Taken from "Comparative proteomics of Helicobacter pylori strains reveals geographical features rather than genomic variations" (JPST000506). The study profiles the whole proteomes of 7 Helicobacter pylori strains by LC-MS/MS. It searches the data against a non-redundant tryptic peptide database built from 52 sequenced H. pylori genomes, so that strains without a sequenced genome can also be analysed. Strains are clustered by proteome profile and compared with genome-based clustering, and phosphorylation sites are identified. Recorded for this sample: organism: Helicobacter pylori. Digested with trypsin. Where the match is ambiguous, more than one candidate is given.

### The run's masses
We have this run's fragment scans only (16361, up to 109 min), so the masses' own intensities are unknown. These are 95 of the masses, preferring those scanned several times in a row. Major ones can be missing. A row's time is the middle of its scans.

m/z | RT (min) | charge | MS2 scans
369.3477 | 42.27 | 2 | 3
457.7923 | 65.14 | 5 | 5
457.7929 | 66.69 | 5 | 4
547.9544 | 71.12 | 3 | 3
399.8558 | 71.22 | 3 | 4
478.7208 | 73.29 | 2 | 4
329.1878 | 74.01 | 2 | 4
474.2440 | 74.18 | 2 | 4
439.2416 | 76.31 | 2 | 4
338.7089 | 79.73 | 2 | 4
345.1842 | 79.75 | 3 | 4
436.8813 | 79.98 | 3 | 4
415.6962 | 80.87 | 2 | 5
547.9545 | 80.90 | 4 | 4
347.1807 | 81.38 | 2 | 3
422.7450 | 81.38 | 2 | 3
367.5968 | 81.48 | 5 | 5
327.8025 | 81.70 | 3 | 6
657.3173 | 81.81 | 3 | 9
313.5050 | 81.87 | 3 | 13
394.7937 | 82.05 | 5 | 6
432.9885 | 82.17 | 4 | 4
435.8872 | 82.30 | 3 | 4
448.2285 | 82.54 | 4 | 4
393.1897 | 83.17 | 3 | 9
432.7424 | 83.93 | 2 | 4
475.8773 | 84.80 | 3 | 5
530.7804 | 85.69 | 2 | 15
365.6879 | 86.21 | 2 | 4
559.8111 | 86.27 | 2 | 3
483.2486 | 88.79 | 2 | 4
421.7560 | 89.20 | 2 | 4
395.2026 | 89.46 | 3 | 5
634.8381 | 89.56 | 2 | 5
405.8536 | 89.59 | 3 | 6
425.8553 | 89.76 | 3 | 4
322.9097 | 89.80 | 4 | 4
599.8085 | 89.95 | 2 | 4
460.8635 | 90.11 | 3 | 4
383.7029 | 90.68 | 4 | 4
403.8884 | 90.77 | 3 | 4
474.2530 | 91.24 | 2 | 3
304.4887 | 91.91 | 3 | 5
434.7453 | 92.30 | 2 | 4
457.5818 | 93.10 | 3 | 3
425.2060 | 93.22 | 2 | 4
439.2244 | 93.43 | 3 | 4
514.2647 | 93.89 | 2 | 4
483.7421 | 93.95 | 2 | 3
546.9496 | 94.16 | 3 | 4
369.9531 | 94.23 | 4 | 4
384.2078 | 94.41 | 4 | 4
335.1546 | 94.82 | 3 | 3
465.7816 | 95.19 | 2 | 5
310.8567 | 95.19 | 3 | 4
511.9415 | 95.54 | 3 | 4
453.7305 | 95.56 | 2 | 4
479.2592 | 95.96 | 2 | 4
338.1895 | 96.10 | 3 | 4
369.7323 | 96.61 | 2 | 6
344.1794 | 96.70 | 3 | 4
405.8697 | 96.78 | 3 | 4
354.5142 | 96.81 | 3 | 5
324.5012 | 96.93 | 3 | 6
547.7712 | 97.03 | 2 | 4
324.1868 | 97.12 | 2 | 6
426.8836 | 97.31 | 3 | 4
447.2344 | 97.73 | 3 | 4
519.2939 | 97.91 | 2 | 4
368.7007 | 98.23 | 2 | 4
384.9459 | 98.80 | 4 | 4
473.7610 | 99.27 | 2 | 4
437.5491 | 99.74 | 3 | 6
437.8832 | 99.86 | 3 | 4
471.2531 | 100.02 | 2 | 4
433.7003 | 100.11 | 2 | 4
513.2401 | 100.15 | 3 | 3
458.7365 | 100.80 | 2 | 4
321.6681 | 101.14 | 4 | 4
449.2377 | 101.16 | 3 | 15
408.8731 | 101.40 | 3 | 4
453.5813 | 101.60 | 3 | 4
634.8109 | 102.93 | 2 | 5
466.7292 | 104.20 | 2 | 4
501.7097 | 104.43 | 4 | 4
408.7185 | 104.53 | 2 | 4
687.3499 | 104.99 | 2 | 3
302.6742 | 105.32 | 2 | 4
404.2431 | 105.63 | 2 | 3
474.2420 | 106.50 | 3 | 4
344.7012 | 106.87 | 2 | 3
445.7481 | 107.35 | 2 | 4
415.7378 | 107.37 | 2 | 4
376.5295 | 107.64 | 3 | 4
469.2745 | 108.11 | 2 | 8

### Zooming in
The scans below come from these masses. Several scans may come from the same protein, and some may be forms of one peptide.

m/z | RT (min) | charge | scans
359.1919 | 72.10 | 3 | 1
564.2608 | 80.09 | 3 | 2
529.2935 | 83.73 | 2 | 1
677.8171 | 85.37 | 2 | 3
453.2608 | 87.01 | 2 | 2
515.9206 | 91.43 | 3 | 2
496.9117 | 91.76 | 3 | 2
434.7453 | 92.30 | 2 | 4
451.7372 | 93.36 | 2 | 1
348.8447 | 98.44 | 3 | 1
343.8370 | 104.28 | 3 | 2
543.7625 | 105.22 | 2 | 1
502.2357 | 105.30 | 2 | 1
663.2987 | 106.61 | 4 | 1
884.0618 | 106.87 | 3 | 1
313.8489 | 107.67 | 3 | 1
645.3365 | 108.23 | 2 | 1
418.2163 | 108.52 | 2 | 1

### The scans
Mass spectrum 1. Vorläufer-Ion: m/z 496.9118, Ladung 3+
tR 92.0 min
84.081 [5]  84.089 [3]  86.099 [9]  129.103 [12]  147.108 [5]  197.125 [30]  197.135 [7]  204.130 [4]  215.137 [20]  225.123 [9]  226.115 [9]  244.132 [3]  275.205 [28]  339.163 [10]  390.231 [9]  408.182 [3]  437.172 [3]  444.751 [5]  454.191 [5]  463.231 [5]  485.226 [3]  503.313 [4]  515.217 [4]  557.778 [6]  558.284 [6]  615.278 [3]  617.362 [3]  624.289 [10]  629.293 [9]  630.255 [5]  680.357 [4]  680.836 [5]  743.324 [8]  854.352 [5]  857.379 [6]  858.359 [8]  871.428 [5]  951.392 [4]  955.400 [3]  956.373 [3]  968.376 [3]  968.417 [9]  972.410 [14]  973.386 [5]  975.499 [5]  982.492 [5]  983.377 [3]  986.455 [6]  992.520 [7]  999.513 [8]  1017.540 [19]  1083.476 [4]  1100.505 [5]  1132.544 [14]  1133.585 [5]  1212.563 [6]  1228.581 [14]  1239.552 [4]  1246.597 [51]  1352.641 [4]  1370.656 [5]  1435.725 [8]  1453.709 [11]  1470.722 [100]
Peptide: ELNDERDNIDKK (99%)
From: Thioredoxin fold domain-containing protein (HGK51_05095, A0ABD7CDU5)
Peak identities:
y10: 1246.597
y2: 275.205
a2: 215.137
y8: 1017.540
y9: 1132.544
y10-18: 1228.581
y1-18: 129.103
b3-18: 339.163
y3: 390.231
imm. L/I: 86.099
b2-18: 225.123
b8-18: 968.417
y8-18: 999.513
y9-18^2 isotope: 558.284
y9-18^2: 557.778
imm. K-17: 84.081
y7^2: 444.751
b4-18: 454.191
b7-18: 854.352
y4: 503.313
int. NDER: 515.217
y11^2: 680.357
y5: 617.362

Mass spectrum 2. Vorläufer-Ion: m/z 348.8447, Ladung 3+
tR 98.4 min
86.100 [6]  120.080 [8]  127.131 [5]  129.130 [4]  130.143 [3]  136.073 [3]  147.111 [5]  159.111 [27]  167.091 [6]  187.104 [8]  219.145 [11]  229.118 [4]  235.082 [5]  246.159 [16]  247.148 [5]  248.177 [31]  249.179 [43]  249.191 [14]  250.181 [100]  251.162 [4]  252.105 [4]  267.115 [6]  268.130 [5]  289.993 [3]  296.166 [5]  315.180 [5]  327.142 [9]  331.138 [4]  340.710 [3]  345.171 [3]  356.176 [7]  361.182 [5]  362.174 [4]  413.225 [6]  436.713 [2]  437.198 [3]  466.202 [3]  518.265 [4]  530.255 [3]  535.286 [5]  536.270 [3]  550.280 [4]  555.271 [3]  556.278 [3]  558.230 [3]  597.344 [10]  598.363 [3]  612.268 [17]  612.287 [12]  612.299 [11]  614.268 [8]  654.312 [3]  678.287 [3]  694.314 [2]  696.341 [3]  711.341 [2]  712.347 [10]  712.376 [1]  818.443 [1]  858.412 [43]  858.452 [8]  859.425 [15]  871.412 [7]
Peptide: SVFVGH(+57.02)DAR (60%) or something else (40%)
From: Phospho-sugar mutase (B0X69_08465, A0A4Y4WRS3), if the peptide is right
Peak identities:
y7: 858.412
a2: 159.111
y2: 246.159
y5: 612.287
imm. F: 120.080
b2: 187.104
y6^2: 356.176
y3: 361.182
int. VGH(+57.02)D: 466.202
y4: 555.271
y6-17: 694.314
y6: 711.341

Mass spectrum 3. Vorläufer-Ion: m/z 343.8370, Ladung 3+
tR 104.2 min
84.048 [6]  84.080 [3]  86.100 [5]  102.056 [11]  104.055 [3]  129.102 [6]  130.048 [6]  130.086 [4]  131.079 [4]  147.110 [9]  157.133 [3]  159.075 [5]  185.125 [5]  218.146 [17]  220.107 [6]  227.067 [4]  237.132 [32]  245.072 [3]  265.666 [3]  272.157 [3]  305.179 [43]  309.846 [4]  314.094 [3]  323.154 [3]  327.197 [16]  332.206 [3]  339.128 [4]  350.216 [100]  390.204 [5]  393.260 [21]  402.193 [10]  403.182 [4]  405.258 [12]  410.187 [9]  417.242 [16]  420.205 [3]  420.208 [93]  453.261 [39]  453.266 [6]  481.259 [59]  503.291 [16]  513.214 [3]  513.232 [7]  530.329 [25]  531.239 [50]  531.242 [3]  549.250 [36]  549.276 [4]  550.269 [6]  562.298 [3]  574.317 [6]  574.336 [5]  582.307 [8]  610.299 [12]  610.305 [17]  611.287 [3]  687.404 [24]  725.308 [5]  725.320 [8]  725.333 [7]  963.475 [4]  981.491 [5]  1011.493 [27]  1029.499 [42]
Peptide: VHLMEDSAK (99%)
From: Hemolysin (F7218_05725, A0A1Q2RUL0)
Peak identities:
b3: 350.216
y4: 420.208
b4: 481.259
y3: 305.179
prec: 1029.499
a4: 453.261
y5: 549.250
b2: 237.132
y2: 218.146
b5: 610.299
y4-18: 402.193
y1: 147.110
a5: 582.307
b6: 725.333
y1-18: 129.102
int. SA: 159.075
y1-17: 130.086
y4-17: 403.182
imm. K-17: 84.080
b3-18: 332.206
y5-18: 531.242
imm. M: 104.055

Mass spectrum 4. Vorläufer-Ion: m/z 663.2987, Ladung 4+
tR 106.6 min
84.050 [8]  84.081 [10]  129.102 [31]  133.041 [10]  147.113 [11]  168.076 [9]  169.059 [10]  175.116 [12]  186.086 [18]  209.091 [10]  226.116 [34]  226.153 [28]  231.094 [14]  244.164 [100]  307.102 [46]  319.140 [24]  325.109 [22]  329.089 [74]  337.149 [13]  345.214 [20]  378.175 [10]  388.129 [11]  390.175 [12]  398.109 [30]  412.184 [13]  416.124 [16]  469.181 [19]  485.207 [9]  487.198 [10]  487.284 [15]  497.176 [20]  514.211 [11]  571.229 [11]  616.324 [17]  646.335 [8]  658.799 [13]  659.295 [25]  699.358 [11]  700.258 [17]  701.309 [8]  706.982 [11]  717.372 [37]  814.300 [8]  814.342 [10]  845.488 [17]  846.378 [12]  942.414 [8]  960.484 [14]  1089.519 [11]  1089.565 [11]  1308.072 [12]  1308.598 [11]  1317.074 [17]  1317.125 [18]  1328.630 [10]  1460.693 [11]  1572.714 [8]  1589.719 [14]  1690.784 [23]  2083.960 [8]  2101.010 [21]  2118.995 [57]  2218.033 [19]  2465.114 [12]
Peptide: QGC(+57.02)SVGENKTENQEEDKTEATAPK (99%)
From: NADH-quinone oxidoreductase subunit G (F7218_03820, A0A7K1P0K7)
Peak identities:
y2: 244.164
b3-17: 329.089
y19: 2118.995
y7: 717.372
y1-18: 129.102
y2-18: 226.153
y15: 1690.784
y20: 2218.033
b2: 186.086
y6: 616.324
y8: 845.488
b7-18: 700.258
b4-17: 416.124
y5: 487.284
y9: 960.484
int. TE: 231.094
y14: 1589.719
prec-18^4: 658.799
y22: 2465.114
y1: 147.113
b5-18: 514.211
y10: 1089.519
y13: 1460.693
b6-18: 571.229
y19^3: 706.982
y7-18: 699.358
imm. C(cam): 133.041
imm. K-17: 84.081
b2-17: 169.059
y12-18: 1328.630
b2-18: 168.076
b8-18: 814.300
b9-18: 942.414
y14-17: 1572.714

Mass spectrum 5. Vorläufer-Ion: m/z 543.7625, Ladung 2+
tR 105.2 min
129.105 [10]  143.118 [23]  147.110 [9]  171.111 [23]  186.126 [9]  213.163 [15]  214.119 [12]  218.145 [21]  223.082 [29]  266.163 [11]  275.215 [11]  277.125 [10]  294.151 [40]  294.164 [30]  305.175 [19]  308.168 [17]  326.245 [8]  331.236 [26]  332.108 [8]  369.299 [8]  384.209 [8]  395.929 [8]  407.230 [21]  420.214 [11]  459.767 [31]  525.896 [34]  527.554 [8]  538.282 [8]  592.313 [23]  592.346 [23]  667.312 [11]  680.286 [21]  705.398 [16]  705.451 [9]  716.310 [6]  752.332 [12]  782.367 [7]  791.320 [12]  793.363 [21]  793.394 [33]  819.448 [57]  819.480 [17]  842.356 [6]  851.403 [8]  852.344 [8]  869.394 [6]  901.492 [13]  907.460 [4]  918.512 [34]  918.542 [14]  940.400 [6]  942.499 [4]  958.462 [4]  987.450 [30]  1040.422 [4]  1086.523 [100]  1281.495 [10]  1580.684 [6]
Against scan 3, the neutral mass is about 57.02 Da heavier. Shared peaks include scan 3's y1, y2, y3 and y4. Shifted by that mass: scan 3's b2 to 294.151, b3 to 407.230, b4 to 538.282, b5 to 667.312.
Peptide: VH(+57.02)LMEDSAK (65%) or (+57.02)-VHLMEDSAK (20%)
The site of the modification is ambiguous.
From: Hemolysin (F7218_05725, A0A1Q2RUL0)
Peak identities, assuming the first:
b2: 294.151
y8: 987.450
b3: 407.230
y2: 218.145
y7: 793.363
y6: 680.286
y3: 305.175
a2: 266.163
y4: 420.214
b5: 667.312
y1: 147.110
b4: 538.282
b7: 869.394
b8: 940.400

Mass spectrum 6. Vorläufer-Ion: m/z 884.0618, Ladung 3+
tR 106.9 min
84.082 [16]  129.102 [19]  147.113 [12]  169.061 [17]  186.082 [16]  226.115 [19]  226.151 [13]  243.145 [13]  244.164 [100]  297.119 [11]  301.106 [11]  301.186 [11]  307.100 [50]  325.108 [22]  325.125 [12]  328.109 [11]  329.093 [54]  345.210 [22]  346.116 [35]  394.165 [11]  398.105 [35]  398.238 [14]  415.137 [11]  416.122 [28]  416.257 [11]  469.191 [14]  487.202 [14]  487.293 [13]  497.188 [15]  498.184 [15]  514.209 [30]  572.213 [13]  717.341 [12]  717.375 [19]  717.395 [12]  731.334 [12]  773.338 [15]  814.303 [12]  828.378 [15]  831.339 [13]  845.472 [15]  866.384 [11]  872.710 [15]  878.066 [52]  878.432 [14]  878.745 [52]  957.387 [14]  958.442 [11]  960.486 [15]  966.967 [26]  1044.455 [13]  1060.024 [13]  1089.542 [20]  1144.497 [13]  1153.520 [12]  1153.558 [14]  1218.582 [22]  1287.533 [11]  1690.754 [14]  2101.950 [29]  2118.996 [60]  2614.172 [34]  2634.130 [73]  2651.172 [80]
Same neutral mass as scan 4, in a different charge state and at about the same time. Shared peaks include that scan's y2, y5, y7, y8, y9, y10, y15 and y19.
Peptide: QGC(+57.02)SVGENKTENQEEDKTEATAPK (99%)
From: NADH-quinone oxidoreductase subunit G (F7218_03820, A0A7K1P0K7)
Peak identities:
y2: 244.164
y19: 2118.996
b3-17: 329.093
prec-18^3: 878.066
b3: 346.116
b5-18: 514.209
y19-17: 2101.950
b4-17: 416.122
y17^2: 966.967
y11: 1218.582
y10: 1089.542
y7: 717.375
y1-18: 129.102
b2-17: 169.061
imm. K-17: 84.082
y9: 960.486
y8: 845.472
y15: 1690.754
y4-18: 398.238
y5: 487.293
int. NK: 243.145
b6-17: 572.213
b10-17: 1044.455
b8-18: 814.303
y1: 147.113
b4-18: 415.137
b12-17: 1287.533
y17-17^2: 958.442
b3-18: 328.109
y4: 416.257

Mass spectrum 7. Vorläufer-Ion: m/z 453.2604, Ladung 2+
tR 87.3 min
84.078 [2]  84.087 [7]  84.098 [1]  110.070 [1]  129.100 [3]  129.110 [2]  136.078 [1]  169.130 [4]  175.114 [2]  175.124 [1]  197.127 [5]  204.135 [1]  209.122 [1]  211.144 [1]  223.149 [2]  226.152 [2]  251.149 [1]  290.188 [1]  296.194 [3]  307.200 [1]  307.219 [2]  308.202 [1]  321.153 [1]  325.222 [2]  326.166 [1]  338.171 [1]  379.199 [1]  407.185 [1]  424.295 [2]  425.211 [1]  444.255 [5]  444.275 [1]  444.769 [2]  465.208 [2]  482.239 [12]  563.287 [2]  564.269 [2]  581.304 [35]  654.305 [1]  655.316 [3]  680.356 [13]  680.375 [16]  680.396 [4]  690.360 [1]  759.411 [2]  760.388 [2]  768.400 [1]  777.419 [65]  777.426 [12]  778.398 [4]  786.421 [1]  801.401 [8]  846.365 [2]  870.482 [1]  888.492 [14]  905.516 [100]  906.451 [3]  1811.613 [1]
Peptide: KPVVGSYR (99%)
From: Glutathione hydrolase proenzyme (BCM300_01449, A0A238GXH4)
Peak identities:
prec: 905.516
y5: 581.304
y6: 680.375
y4: 482.239
y7: 777.426
prec-18^2: 444.255
b3-18: 307.219
y5-18: 563.287
b4: 424.295
b2: 226.152
y4-17: 465.208
y7-18: 759.411
b3: 325.222
y7-17: 760.388
y5-17: 564.269
b4-17^2: 204.135
imm. Y: 136.078
b3-17: 308.202
y3: 425.211
y2-17: 321.153

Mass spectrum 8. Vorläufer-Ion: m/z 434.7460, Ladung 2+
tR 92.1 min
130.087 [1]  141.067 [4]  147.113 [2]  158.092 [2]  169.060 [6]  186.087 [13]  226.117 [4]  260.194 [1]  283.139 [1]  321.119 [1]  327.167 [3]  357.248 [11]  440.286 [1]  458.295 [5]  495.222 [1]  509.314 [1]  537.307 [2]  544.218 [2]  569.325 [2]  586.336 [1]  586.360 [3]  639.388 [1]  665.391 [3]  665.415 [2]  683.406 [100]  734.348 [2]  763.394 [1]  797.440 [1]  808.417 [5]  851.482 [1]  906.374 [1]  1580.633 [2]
Peptide: ANPQTPLK (99%)
From: Membrane protein insertase YidC (yidC, A0ABD7CEQ5)
Peak identities:
y6: 683.406
b2: 186.087
y3: 357.248
b2-17: 169.060
y4: 458.295
int. PQ: 226.117
int. PQT: 327.167
y6-18: 665.391
y5-17: 569.325
y1: 147.113
a2: 158.092
y4-18: 440.286
y2: 260.194
b5-17: 495.222
b3: 283.139
y1-17: 130.087

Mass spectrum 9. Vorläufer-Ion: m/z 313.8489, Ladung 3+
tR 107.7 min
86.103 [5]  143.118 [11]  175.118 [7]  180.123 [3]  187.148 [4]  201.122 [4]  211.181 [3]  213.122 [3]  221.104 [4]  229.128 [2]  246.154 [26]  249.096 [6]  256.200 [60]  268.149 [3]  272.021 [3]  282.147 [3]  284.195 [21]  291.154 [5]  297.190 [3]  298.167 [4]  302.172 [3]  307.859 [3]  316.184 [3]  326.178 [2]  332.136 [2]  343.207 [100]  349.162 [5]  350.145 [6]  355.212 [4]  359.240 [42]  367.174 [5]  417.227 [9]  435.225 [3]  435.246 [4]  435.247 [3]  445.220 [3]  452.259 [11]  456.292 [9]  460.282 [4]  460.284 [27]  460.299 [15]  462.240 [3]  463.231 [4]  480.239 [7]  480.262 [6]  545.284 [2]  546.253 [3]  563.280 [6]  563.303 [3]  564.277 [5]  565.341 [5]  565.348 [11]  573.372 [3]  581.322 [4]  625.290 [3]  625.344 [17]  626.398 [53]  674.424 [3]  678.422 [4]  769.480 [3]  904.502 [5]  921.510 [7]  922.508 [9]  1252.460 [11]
Peptide: QHTITLAR (99%)
From: DNA processing protein DprA (AA973_01635, A0A1A9H7C1)
Peak identities:
y3: 359.240
y4: 460.284
y2: 246.154
a4: 452.259
y1: 175.118
b4: 480.262
b2-17: 249.096
b3-17: 350.145
b3: 367.174
b3-18: 349.162
b5^2: 291.154
b5-17: 564.277
b4-17: 463.231
b5-18^2: 282.147
b5-18: 563.303
y3^2: 180.123
y5: 573.372
int. TIT: 316.184
b4-18: 462.240
y6: 674.424
y2-17: 229.128

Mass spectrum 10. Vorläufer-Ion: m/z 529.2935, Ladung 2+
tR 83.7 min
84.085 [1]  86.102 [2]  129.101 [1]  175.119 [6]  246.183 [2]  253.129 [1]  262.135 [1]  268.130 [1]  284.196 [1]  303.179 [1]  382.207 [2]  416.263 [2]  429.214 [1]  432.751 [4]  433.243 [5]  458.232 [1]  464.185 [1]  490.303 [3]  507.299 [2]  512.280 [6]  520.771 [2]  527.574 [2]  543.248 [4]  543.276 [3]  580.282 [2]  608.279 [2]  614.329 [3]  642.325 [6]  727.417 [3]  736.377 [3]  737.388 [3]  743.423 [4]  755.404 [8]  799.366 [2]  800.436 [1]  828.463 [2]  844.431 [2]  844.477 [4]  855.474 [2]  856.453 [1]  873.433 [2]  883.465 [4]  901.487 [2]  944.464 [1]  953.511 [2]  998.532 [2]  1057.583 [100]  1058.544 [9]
Peptide: (+57.02)-RTNNVLQR (35%) or something else (65%)
From: Lipoprotein (F7218_02860, A0A7K1NZE9), if the peptide is right
Peak identities:
prec: 1057.583
b6: 755.404
b5: 642.325
y1: 175.119
b7-18^2: 433.243
y6: 743.423
b7: 883.465
y7: 844.477
a6: 727.417
y3: 416.263
y2: 303.179
b3: 429.214

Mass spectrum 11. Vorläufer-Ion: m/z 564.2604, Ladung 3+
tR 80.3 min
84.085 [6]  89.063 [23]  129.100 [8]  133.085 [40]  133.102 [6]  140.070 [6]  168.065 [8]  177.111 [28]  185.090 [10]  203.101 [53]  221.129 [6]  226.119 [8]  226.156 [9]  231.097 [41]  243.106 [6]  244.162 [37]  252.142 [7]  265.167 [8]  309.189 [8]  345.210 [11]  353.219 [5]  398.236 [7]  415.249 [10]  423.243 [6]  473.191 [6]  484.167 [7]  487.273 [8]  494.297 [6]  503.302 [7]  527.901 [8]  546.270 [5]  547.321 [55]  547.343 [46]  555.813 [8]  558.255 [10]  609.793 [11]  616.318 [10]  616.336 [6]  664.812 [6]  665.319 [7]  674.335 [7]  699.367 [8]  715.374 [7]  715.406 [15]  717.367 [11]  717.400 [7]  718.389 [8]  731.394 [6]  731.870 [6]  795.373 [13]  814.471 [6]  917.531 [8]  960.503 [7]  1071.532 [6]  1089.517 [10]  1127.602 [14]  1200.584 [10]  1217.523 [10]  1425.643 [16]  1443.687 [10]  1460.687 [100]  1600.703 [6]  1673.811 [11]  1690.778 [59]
Relative to scan 6, this peptide measures about 959.40 Da lighter. Recurring here: that scan's y2, y7 and y9.
Peptide: TENQEEDKTEATAPK (99%)
From: NADH-quinone oxidoreductase subunit G (F7218_03820, A0A7K1P0K7)
Peak identities:
y13: 1460.687
prec: 1690.778
a2: 203.101
b2: 231.097
y2: 244.162
y14^2: 795.373
y7: 717.367
y11^2: 609.793
y13-17: 1443.687
prec-18^3: 558.255
y11-18: 1200.584
y2-18: 226.156
y7-18: 699.367
y1-18: 129.100
y4-18: 398.236
y9: 960.503
y12-17^2: 665.319
b4: 473.191
y6: 616.336
y10-18: 1071.532
y8^2: 423.243
y12-18^2: 664.812

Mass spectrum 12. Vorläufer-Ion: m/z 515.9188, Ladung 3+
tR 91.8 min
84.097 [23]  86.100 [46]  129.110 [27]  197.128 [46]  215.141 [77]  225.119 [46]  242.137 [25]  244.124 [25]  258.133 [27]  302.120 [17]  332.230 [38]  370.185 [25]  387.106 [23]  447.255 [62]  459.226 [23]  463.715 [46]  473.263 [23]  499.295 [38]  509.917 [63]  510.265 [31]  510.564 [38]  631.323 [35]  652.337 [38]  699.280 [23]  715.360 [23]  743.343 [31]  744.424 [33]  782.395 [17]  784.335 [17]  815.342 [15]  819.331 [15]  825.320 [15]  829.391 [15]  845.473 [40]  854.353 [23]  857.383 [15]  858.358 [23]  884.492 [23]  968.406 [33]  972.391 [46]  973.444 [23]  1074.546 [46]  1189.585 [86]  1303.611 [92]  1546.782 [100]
Against scan 1, this peptide measures about 57.02 Da heavier. Moved by the same mass, divided by the ion's charge: scan 1's y2 to 332.230, y3 to 447.255, y7^2 to 473.263, y8 to 1074.546, y9 to 1189.585.
Peptide: ELNDERDNIDKK(+57.02) (50%) or ELNDERDNIDK(+57.02)K (25%) or something else (25%)
The site of the modification is ambiguous.
From: Thioredoxin fold domain-containing protein (HGK51_05095, A0ABD7CDU5), if the peptide is right
Peak identities, assuming the first:
y10: 1303.611
y9: 1189.585
a2: 215.141
prec-18^3: 509.917
y3: 447.255
y8: 1074.546
b2-18: 225.119
y2: 332.230
b8-18: 968.406
b7-18: 854.353
y7^2: 473.263

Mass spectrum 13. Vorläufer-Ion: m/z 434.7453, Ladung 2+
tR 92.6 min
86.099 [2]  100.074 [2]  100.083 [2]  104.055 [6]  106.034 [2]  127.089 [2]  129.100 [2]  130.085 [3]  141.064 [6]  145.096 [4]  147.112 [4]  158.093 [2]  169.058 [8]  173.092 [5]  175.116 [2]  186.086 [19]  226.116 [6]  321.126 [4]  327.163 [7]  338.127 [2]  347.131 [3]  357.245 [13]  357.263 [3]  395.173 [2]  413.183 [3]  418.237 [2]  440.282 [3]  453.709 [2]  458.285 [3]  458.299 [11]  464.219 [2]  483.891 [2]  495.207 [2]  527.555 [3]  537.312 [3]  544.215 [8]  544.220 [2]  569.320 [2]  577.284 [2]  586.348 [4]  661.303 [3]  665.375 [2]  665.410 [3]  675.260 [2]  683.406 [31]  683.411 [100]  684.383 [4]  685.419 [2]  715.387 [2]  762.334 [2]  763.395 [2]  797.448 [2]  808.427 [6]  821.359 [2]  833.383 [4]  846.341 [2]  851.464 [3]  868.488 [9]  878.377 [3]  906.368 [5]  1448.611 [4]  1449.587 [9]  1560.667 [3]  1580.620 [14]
The same precursor as scan 8 and at about the same time. The peaks in common include that scan's b2, y1, y3, y4 and y6.
Peptide: ANPQTPLK (99%)
From: Membrane protein insertase YidC (yidC, A0ABD7CEQ5)
Peak identities:
y6: 683.411
b2: 186.086
y3: 357.245
y4: 458.299
prec: 868.488
b2-17: 169.058
int. PQT: 327.163
int. PQ: 226.116
y1: 147.112
y5: 586.348
y6-18: 665.410
y4-18: 440.282
y1-17: 130.085
a2: 158.093
b5-17: 495.207
imm. L/I: 86.099
y7: 797.448
y5-17: 569.320

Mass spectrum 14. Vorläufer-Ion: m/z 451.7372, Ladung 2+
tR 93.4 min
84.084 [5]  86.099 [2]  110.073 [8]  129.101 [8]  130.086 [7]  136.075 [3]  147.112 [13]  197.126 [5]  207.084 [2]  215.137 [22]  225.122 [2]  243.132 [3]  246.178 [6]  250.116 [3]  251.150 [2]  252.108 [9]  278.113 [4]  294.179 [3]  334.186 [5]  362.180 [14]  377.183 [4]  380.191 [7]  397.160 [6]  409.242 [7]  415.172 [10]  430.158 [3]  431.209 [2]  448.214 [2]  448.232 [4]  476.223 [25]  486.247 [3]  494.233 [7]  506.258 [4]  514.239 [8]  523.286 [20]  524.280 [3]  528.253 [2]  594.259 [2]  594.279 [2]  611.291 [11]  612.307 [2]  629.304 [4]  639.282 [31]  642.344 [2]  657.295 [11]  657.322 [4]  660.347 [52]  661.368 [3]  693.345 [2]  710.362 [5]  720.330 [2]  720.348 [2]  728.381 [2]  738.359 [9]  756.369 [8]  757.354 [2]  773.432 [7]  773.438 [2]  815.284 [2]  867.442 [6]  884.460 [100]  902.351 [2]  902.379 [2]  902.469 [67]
Peptide: ELHNYVK (99%)
From: a variant or close relative of Thioredoxin fold domain-containing protein (HGK51_05095, A0ABD7CDU5)
Peak identities:
prec: 902.469
y5: 660.347
b5-18: 639.282
b4-18: 476.223
a2: 215.137
y4: 523.286
b3-18: 362.180
y1: 147.112
b5: 657.295
int. HNY: 415.172
int. HN: 252.108
b6-18: 738.359
int. HNYV: 514.239
y1-18: 129.101
b6: 756.369
imm. H: 110.073
b4: 494.233
b3: 380.191
y1-17: 130.086
y3: 409.242
y6: 773.432
y2: 246.178
a5: 629.304
int. NYV: 377.183
int. NY: 278.113
y4-17: 506.258
b2: 243.132
int. NY-28: 250.116
imm. Y: 136.075
b2-18: 225.122
imm. L/I: 86.099
int. LH: 251.150
int. LHNY: 528.253

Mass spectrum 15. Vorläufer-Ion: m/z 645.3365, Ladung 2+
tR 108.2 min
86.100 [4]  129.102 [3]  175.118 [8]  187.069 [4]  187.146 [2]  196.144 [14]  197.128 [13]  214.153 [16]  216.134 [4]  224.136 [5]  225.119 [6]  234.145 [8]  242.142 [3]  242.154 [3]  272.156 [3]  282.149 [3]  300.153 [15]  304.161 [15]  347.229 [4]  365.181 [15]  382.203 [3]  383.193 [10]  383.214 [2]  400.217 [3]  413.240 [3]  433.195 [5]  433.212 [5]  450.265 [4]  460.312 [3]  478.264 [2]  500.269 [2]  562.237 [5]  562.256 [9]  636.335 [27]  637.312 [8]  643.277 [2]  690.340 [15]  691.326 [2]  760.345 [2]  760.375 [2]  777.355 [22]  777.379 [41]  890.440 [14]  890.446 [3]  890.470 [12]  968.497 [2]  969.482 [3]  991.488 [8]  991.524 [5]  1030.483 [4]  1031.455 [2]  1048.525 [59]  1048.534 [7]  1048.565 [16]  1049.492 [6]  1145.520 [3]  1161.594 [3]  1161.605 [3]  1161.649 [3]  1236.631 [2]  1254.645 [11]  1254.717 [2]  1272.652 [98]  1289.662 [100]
Peptide: QLGTISKEEER (99%)
From: Glutamine--fructose-6-phosphate aminotransferase [isomerizing] (glmS, A0AAE7PKJ3)
Peak identities:
prec: 1289.662
y9: 1048.525
y6: 777.379
prec-18^2: 636.335
a2: 214.153
y5: 690.340
y2: 304.161
b4-17: 383.193
y4: 562.256
y8: 991.488
y1: 175.118
b2-17: 225.119
b2-18: 224.136
y3: 433.212
b4-18: 382.203
b9-17: 969.482
b4: 400.217
b2: 242.154
y10: 1161.605
b3-17: 282.149
y7: 890.446
b9-18: 968.497
y6-17: 760.345

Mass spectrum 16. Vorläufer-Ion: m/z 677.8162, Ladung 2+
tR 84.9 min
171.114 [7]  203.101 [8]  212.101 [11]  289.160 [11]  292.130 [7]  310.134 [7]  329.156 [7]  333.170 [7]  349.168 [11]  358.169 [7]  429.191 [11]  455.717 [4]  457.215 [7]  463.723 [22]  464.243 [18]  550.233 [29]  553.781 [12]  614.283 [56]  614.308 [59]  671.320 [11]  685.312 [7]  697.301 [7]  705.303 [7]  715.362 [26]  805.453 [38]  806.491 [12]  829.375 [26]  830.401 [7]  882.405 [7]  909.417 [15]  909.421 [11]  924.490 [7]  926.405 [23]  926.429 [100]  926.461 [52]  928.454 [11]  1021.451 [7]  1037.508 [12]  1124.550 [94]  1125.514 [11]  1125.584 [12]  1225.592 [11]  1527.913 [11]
Peptide: ETPTPNTPNNGGR (99%)
From: Band 7 domain-containing protein (BIZ48_00650, A0A024C3S1)
Peak identities:
y9: 926.429
y11: 1124.550
y6: 614.308
y7: 715.362
y8: 829.375
y9^2: 463.723
y9-17: 909.417
y11-18^2: 553.781
b4: 429.191
int. PN: 212.101
y3: 289.160
y7-18^2: 349.168
y12: 1225.592
a2: 203.101
b3-18: 310.134
y7^2: 358.169

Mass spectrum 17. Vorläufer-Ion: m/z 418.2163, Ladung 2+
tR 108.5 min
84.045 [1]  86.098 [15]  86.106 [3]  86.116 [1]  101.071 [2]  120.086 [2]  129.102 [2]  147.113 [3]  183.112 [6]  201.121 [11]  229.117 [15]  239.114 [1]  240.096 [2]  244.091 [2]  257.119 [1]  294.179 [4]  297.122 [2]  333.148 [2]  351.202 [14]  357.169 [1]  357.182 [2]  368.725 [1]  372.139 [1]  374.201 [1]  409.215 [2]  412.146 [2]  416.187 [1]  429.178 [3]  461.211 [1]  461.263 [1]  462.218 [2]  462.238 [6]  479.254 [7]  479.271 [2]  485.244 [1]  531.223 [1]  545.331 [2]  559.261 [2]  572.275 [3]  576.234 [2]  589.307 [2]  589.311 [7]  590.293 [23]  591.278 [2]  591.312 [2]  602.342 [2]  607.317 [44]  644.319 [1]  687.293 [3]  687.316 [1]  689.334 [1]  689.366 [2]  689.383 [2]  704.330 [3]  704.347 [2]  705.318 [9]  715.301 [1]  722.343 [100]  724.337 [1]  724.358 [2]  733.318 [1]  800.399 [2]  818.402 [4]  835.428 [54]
Peptide: LDQQGFK (99%)
From: Carboxynorspermidine/carboxyspermidine decarboxylase (BB413_01720, A0A2A6XG27)
Peak identities:
y6: 722.343
prec: 835.428
y5: 607.317
y5-17: 590.293
imm. L/I: 86.098
b2: 229.117
y3: 351.202
a2: 201.121
y6-17: 705.318
y4: 479.254
y4-17: 462.238
y2: 294.179
y1: 147.113
y6-18: 704.330
y1-18: 129.102
b3: 357.182
int. DQ: 244.091
imm. Q: 101.071
prec-18^2: 409.215
b4: 485.244
int. QQGF: 461.211
imm. Q-17: 84.045
b6: 689.334

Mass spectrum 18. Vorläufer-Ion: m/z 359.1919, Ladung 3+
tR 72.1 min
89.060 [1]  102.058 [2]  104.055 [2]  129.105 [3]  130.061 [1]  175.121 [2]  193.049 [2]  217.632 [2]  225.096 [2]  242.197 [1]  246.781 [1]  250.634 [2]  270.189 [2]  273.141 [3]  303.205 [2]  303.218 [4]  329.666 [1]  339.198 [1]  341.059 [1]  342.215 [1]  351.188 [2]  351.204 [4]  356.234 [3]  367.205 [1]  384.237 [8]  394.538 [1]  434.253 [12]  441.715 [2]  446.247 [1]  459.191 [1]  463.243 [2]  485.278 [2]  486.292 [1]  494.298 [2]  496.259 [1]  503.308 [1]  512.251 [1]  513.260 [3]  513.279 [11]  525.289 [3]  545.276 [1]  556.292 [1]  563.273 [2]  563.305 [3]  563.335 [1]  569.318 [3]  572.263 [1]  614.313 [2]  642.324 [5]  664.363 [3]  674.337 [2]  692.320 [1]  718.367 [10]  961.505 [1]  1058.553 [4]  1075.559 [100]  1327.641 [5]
Peptide: RLNEEMKR (99%)
From: Flagellar protein FlaG (AA977_03500, A0A1A9HE81)
Peak identities:
y3: 434.253
b4: 513.279
b3: 384.237
b5: 642.324
y2: 303.218
a3: 356.234
y4: 563.305
y3^2: 217.632
y1: 175.121
y5-18: 674.337
b2: 270.189
imm. M: 104.055
b3-17: 367.205
b4-17: 496.259
a2: 242.197
y4-18: 545.276

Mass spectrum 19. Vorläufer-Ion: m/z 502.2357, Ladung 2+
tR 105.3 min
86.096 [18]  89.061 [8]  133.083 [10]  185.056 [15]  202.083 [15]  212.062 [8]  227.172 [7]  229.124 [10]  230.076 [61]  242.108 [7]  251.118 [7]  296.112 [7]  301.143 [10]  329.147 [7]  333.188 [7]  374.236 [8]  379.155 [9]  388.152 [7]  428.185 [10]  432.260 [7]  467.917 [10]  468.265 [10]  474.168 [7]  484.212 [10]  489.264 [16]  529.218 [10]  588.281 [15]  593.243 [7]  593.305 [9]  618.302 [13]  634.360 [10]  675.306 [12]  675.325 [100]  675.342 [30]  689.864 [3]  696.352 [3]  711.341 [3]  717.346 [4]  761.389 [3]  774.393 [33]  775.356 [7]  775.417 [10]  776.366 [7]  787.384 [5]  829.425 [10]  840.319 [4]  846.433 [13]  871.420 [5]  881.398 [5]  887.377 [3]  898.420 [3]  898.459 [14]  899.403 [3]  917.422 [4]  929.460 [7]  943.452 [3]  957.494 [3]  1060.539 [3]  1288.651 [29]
Peptide: DNVGEDNLK (99%)
From: NADH-quinone oxidoreductase subunit G (F7218_03820, A0A7K1P0K7) (or a close relative)
Peak identities:
y6: 675.325
b2: 230.076
y7: 774.393
imm. L/I: 86.096
y4: 489.264
a2: 202.083
y5: 618.302
y5-17^2: 301.143
b2-18: 212.062
y3: 374.236
b3: 329.147
y8-17: 871.420
b8-17: 840.319

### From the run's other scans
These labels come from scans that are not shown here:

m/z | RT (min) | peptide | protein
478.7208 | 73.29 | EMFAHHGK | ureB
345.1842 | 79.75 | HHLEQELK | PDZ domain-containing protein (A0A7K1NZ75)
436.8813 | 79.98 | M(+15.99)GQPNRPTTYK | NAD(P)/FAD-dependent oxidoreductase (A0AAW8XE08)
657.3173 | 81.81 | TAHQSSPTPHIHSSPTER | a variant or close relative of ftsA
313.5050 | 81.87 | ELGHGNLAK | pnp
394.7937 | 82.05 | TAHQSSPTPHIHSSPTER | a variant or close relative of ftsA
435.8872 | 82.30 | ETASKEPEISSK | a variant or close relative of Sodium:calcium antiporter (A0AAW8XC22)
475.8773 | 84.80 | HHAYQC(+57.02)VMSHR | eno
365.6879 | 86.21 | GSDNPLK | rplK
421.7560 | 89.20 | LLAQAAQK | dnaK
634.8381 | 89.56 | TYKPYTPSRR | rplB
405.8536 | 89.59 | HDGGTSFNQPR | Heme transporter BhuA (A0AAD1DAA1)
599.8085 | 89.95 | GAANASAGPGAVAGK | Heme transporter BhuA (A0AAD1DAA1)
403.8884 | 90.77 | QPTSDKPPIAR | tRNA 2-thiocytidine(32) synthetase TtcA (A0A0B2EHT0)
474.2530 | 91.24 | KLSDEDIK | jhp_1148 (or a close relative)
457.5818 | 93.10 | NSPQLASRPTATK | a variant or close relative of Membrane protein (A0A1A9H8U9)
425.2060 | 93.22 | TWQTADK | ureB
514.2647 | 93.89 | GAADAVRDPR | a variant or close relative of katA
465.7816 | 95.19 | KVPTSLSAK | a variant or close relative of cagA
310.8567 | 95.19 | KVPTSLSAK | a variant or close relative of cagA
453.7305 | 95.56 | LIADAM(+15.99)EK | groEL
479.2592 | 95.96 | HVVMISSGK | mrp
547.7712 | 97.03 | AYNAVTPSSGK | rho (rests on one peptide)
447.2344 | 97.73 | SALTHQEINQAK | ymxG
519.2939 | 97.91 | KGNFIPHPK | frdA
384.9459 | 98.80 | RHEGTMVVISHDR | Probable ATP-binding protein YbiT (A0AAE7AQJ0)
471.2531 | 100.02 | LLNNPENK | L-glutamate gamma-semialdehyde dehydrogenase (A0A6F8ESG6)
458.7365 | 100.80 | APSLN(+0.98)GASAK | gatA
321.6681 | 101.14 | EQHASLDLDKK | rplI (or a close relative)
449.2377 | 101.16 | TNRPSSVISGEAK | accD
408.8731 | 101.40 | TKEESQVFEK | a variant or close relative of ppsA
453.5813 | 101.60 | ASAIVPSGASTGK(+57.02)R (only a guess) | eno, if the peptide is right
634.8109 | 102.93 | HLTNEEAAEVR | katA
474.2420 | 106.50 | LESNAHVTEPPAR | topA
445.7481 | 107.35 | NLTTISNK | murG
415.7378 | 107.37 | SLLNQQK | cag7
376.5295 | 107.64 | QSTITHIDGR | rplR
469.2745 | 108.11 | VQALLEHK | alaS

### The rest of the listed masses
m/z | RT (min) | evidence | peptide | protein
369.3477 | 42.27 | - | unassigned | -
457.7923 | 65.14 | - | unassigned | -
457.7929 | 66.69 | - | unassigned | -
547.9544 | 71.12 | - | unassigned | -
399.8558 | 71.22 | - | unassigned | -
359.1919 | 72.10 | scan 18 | RLNEEMKR | Flagellar protein FlaG (A0A1A9HE81)
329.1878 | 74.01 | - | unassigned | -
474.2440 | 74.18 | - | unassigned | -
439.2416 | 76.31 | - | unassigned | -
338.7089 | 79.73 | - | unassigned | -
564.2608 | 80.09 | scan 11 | TENQEEDKTEATAPK | NADH-quinone oxidoreductase subunit G (A0A7K1P0K7)
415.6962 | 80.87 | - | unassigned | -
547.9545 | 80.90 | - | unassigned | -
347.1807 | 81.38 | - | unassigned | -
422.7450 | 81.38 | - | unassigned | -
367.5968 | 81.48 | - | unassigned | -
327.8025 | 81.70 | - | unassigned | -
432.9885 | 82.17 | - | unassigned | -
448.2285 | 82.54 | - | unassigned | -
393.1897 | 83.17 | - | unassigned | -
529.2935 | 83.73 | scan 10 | (+57.02)-RTNNVLQR (only a guess) | Lipoprotein (A0A7K1NZE9), if the peptide is right
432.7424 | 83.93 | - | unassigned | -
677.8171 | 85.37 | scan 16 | ETPTPNTPNNGGR | Band 7 domain-containing protein (A0A024C3S1)
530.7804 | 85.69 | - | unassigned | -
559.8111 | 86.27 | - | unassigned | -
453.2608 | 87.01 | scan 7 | KPVVGSYR | Glutathione hydrolase proenzyme (A0A238GXH4)
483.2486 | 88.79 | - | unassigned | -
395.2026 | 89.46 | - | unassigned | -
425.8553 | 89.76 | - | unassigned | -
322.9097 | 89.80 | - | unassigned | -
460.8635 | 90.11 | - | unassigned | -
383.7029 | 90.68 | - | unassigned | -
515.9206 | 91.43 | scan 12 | ELNDERDNIDKK(+57.02) (uncertain) | Thioredoxin fold domain-containing protein (A0ABD7CDU5), if the peptide is right
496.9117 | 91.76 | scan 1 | ELNDERDNIDKK | Thioredoxin fold domain-containing protein (A0ABD7CDU5)
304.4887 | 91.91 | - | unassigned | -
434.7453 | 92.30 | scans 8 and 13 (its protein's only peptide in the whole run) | ANPQTPLK | yidC (rests on one peptide)
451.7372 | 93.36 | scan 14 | ELHNYVK | a variant or close relative of Thioredoxin fold domain-containing protein (A0ABD7CDU5)
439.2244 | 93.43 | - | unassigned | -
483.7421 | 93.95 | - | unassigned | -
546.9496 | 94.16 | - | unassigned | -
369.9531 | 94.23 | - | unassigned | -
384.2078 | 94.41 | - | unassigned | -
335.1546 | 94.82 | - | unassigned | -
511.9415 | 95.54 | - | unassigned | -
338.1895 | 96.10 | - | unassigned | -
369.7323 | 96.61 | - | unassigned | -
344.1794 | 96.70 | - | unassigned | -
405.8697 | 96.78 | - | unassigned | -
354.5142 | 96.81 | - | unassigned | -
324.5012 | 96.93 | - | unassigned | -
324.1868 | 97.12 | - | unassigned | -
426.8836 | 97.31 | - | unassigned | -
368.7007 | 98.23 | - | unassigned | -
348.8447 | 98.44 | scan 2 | SVFVGH(+57.02)DAR (uncertain) | Phospho-sugar mutase (A0A4Y4WRS3), if the peptide is right
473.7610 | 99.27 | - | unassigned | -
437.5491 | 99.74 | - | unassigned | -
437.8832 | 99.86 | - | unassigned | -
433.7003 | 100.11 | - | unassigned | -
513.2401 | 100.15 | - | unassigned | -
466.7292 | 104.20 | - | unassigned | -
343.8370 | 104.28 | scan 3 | VHLMEDSAK | Hemolysin (A0A1Q2RUL0)
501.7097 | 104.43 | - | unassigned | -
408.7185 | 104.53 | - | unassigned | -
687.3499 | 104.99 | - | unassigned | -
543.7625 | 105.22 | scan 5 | VH(+57.02)LMEDSAK (site uncertain) | Hemolysin (A0A1Q2RUL0)
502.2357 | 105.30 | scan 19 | DNVGEDNLK | NADH-quinone oxidoreductase subunit G (A0A7K1P0K7) (or a close relative)
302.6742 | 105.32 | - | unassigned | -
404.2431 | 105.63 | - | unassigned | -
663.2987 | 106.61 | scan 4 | QGC(+57.02)SVGENKTENQEEDKTEATAPK | NADH-quinone oxidoreductase subunit G (A0A7K1P0K7)
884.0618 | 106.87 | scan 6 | QGC(+57.02)SVGENKTENQEEDKTEATAPK | NADH-quinone oxidoreductase subunit G (A0A7K1P0K7)
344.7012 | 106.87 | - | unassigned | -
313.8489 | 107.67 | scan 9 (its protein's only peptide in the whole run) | QHTITLAR | DNA processing protein DprA (A0A1A9H7C1) (rests on one peptide)
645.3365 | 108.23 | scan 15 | QLGTISKEEER | glmS
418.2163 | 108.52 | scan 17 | LDQQGFK | Carboxynorspermidine/carboxyspermidine decarboxylase (A0A2A6XG27)

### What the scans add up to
- Scans 1 and 14: 2 peptides of Thioredoxin fold domain-containing protein (HGK51_05095, A0ABD7CDU5) or of its close relatives. Scan 12 may belong here too.
- Scans 4, 6, 11 and 19: 3 peptides of NADH-quinone oxidoreductase subunit G (F7218_03820, A0A7K1P0K7). These scans cover residues 155-163 and 473-496 of its 844 residues. 1 of the peptides could also come from a close relative.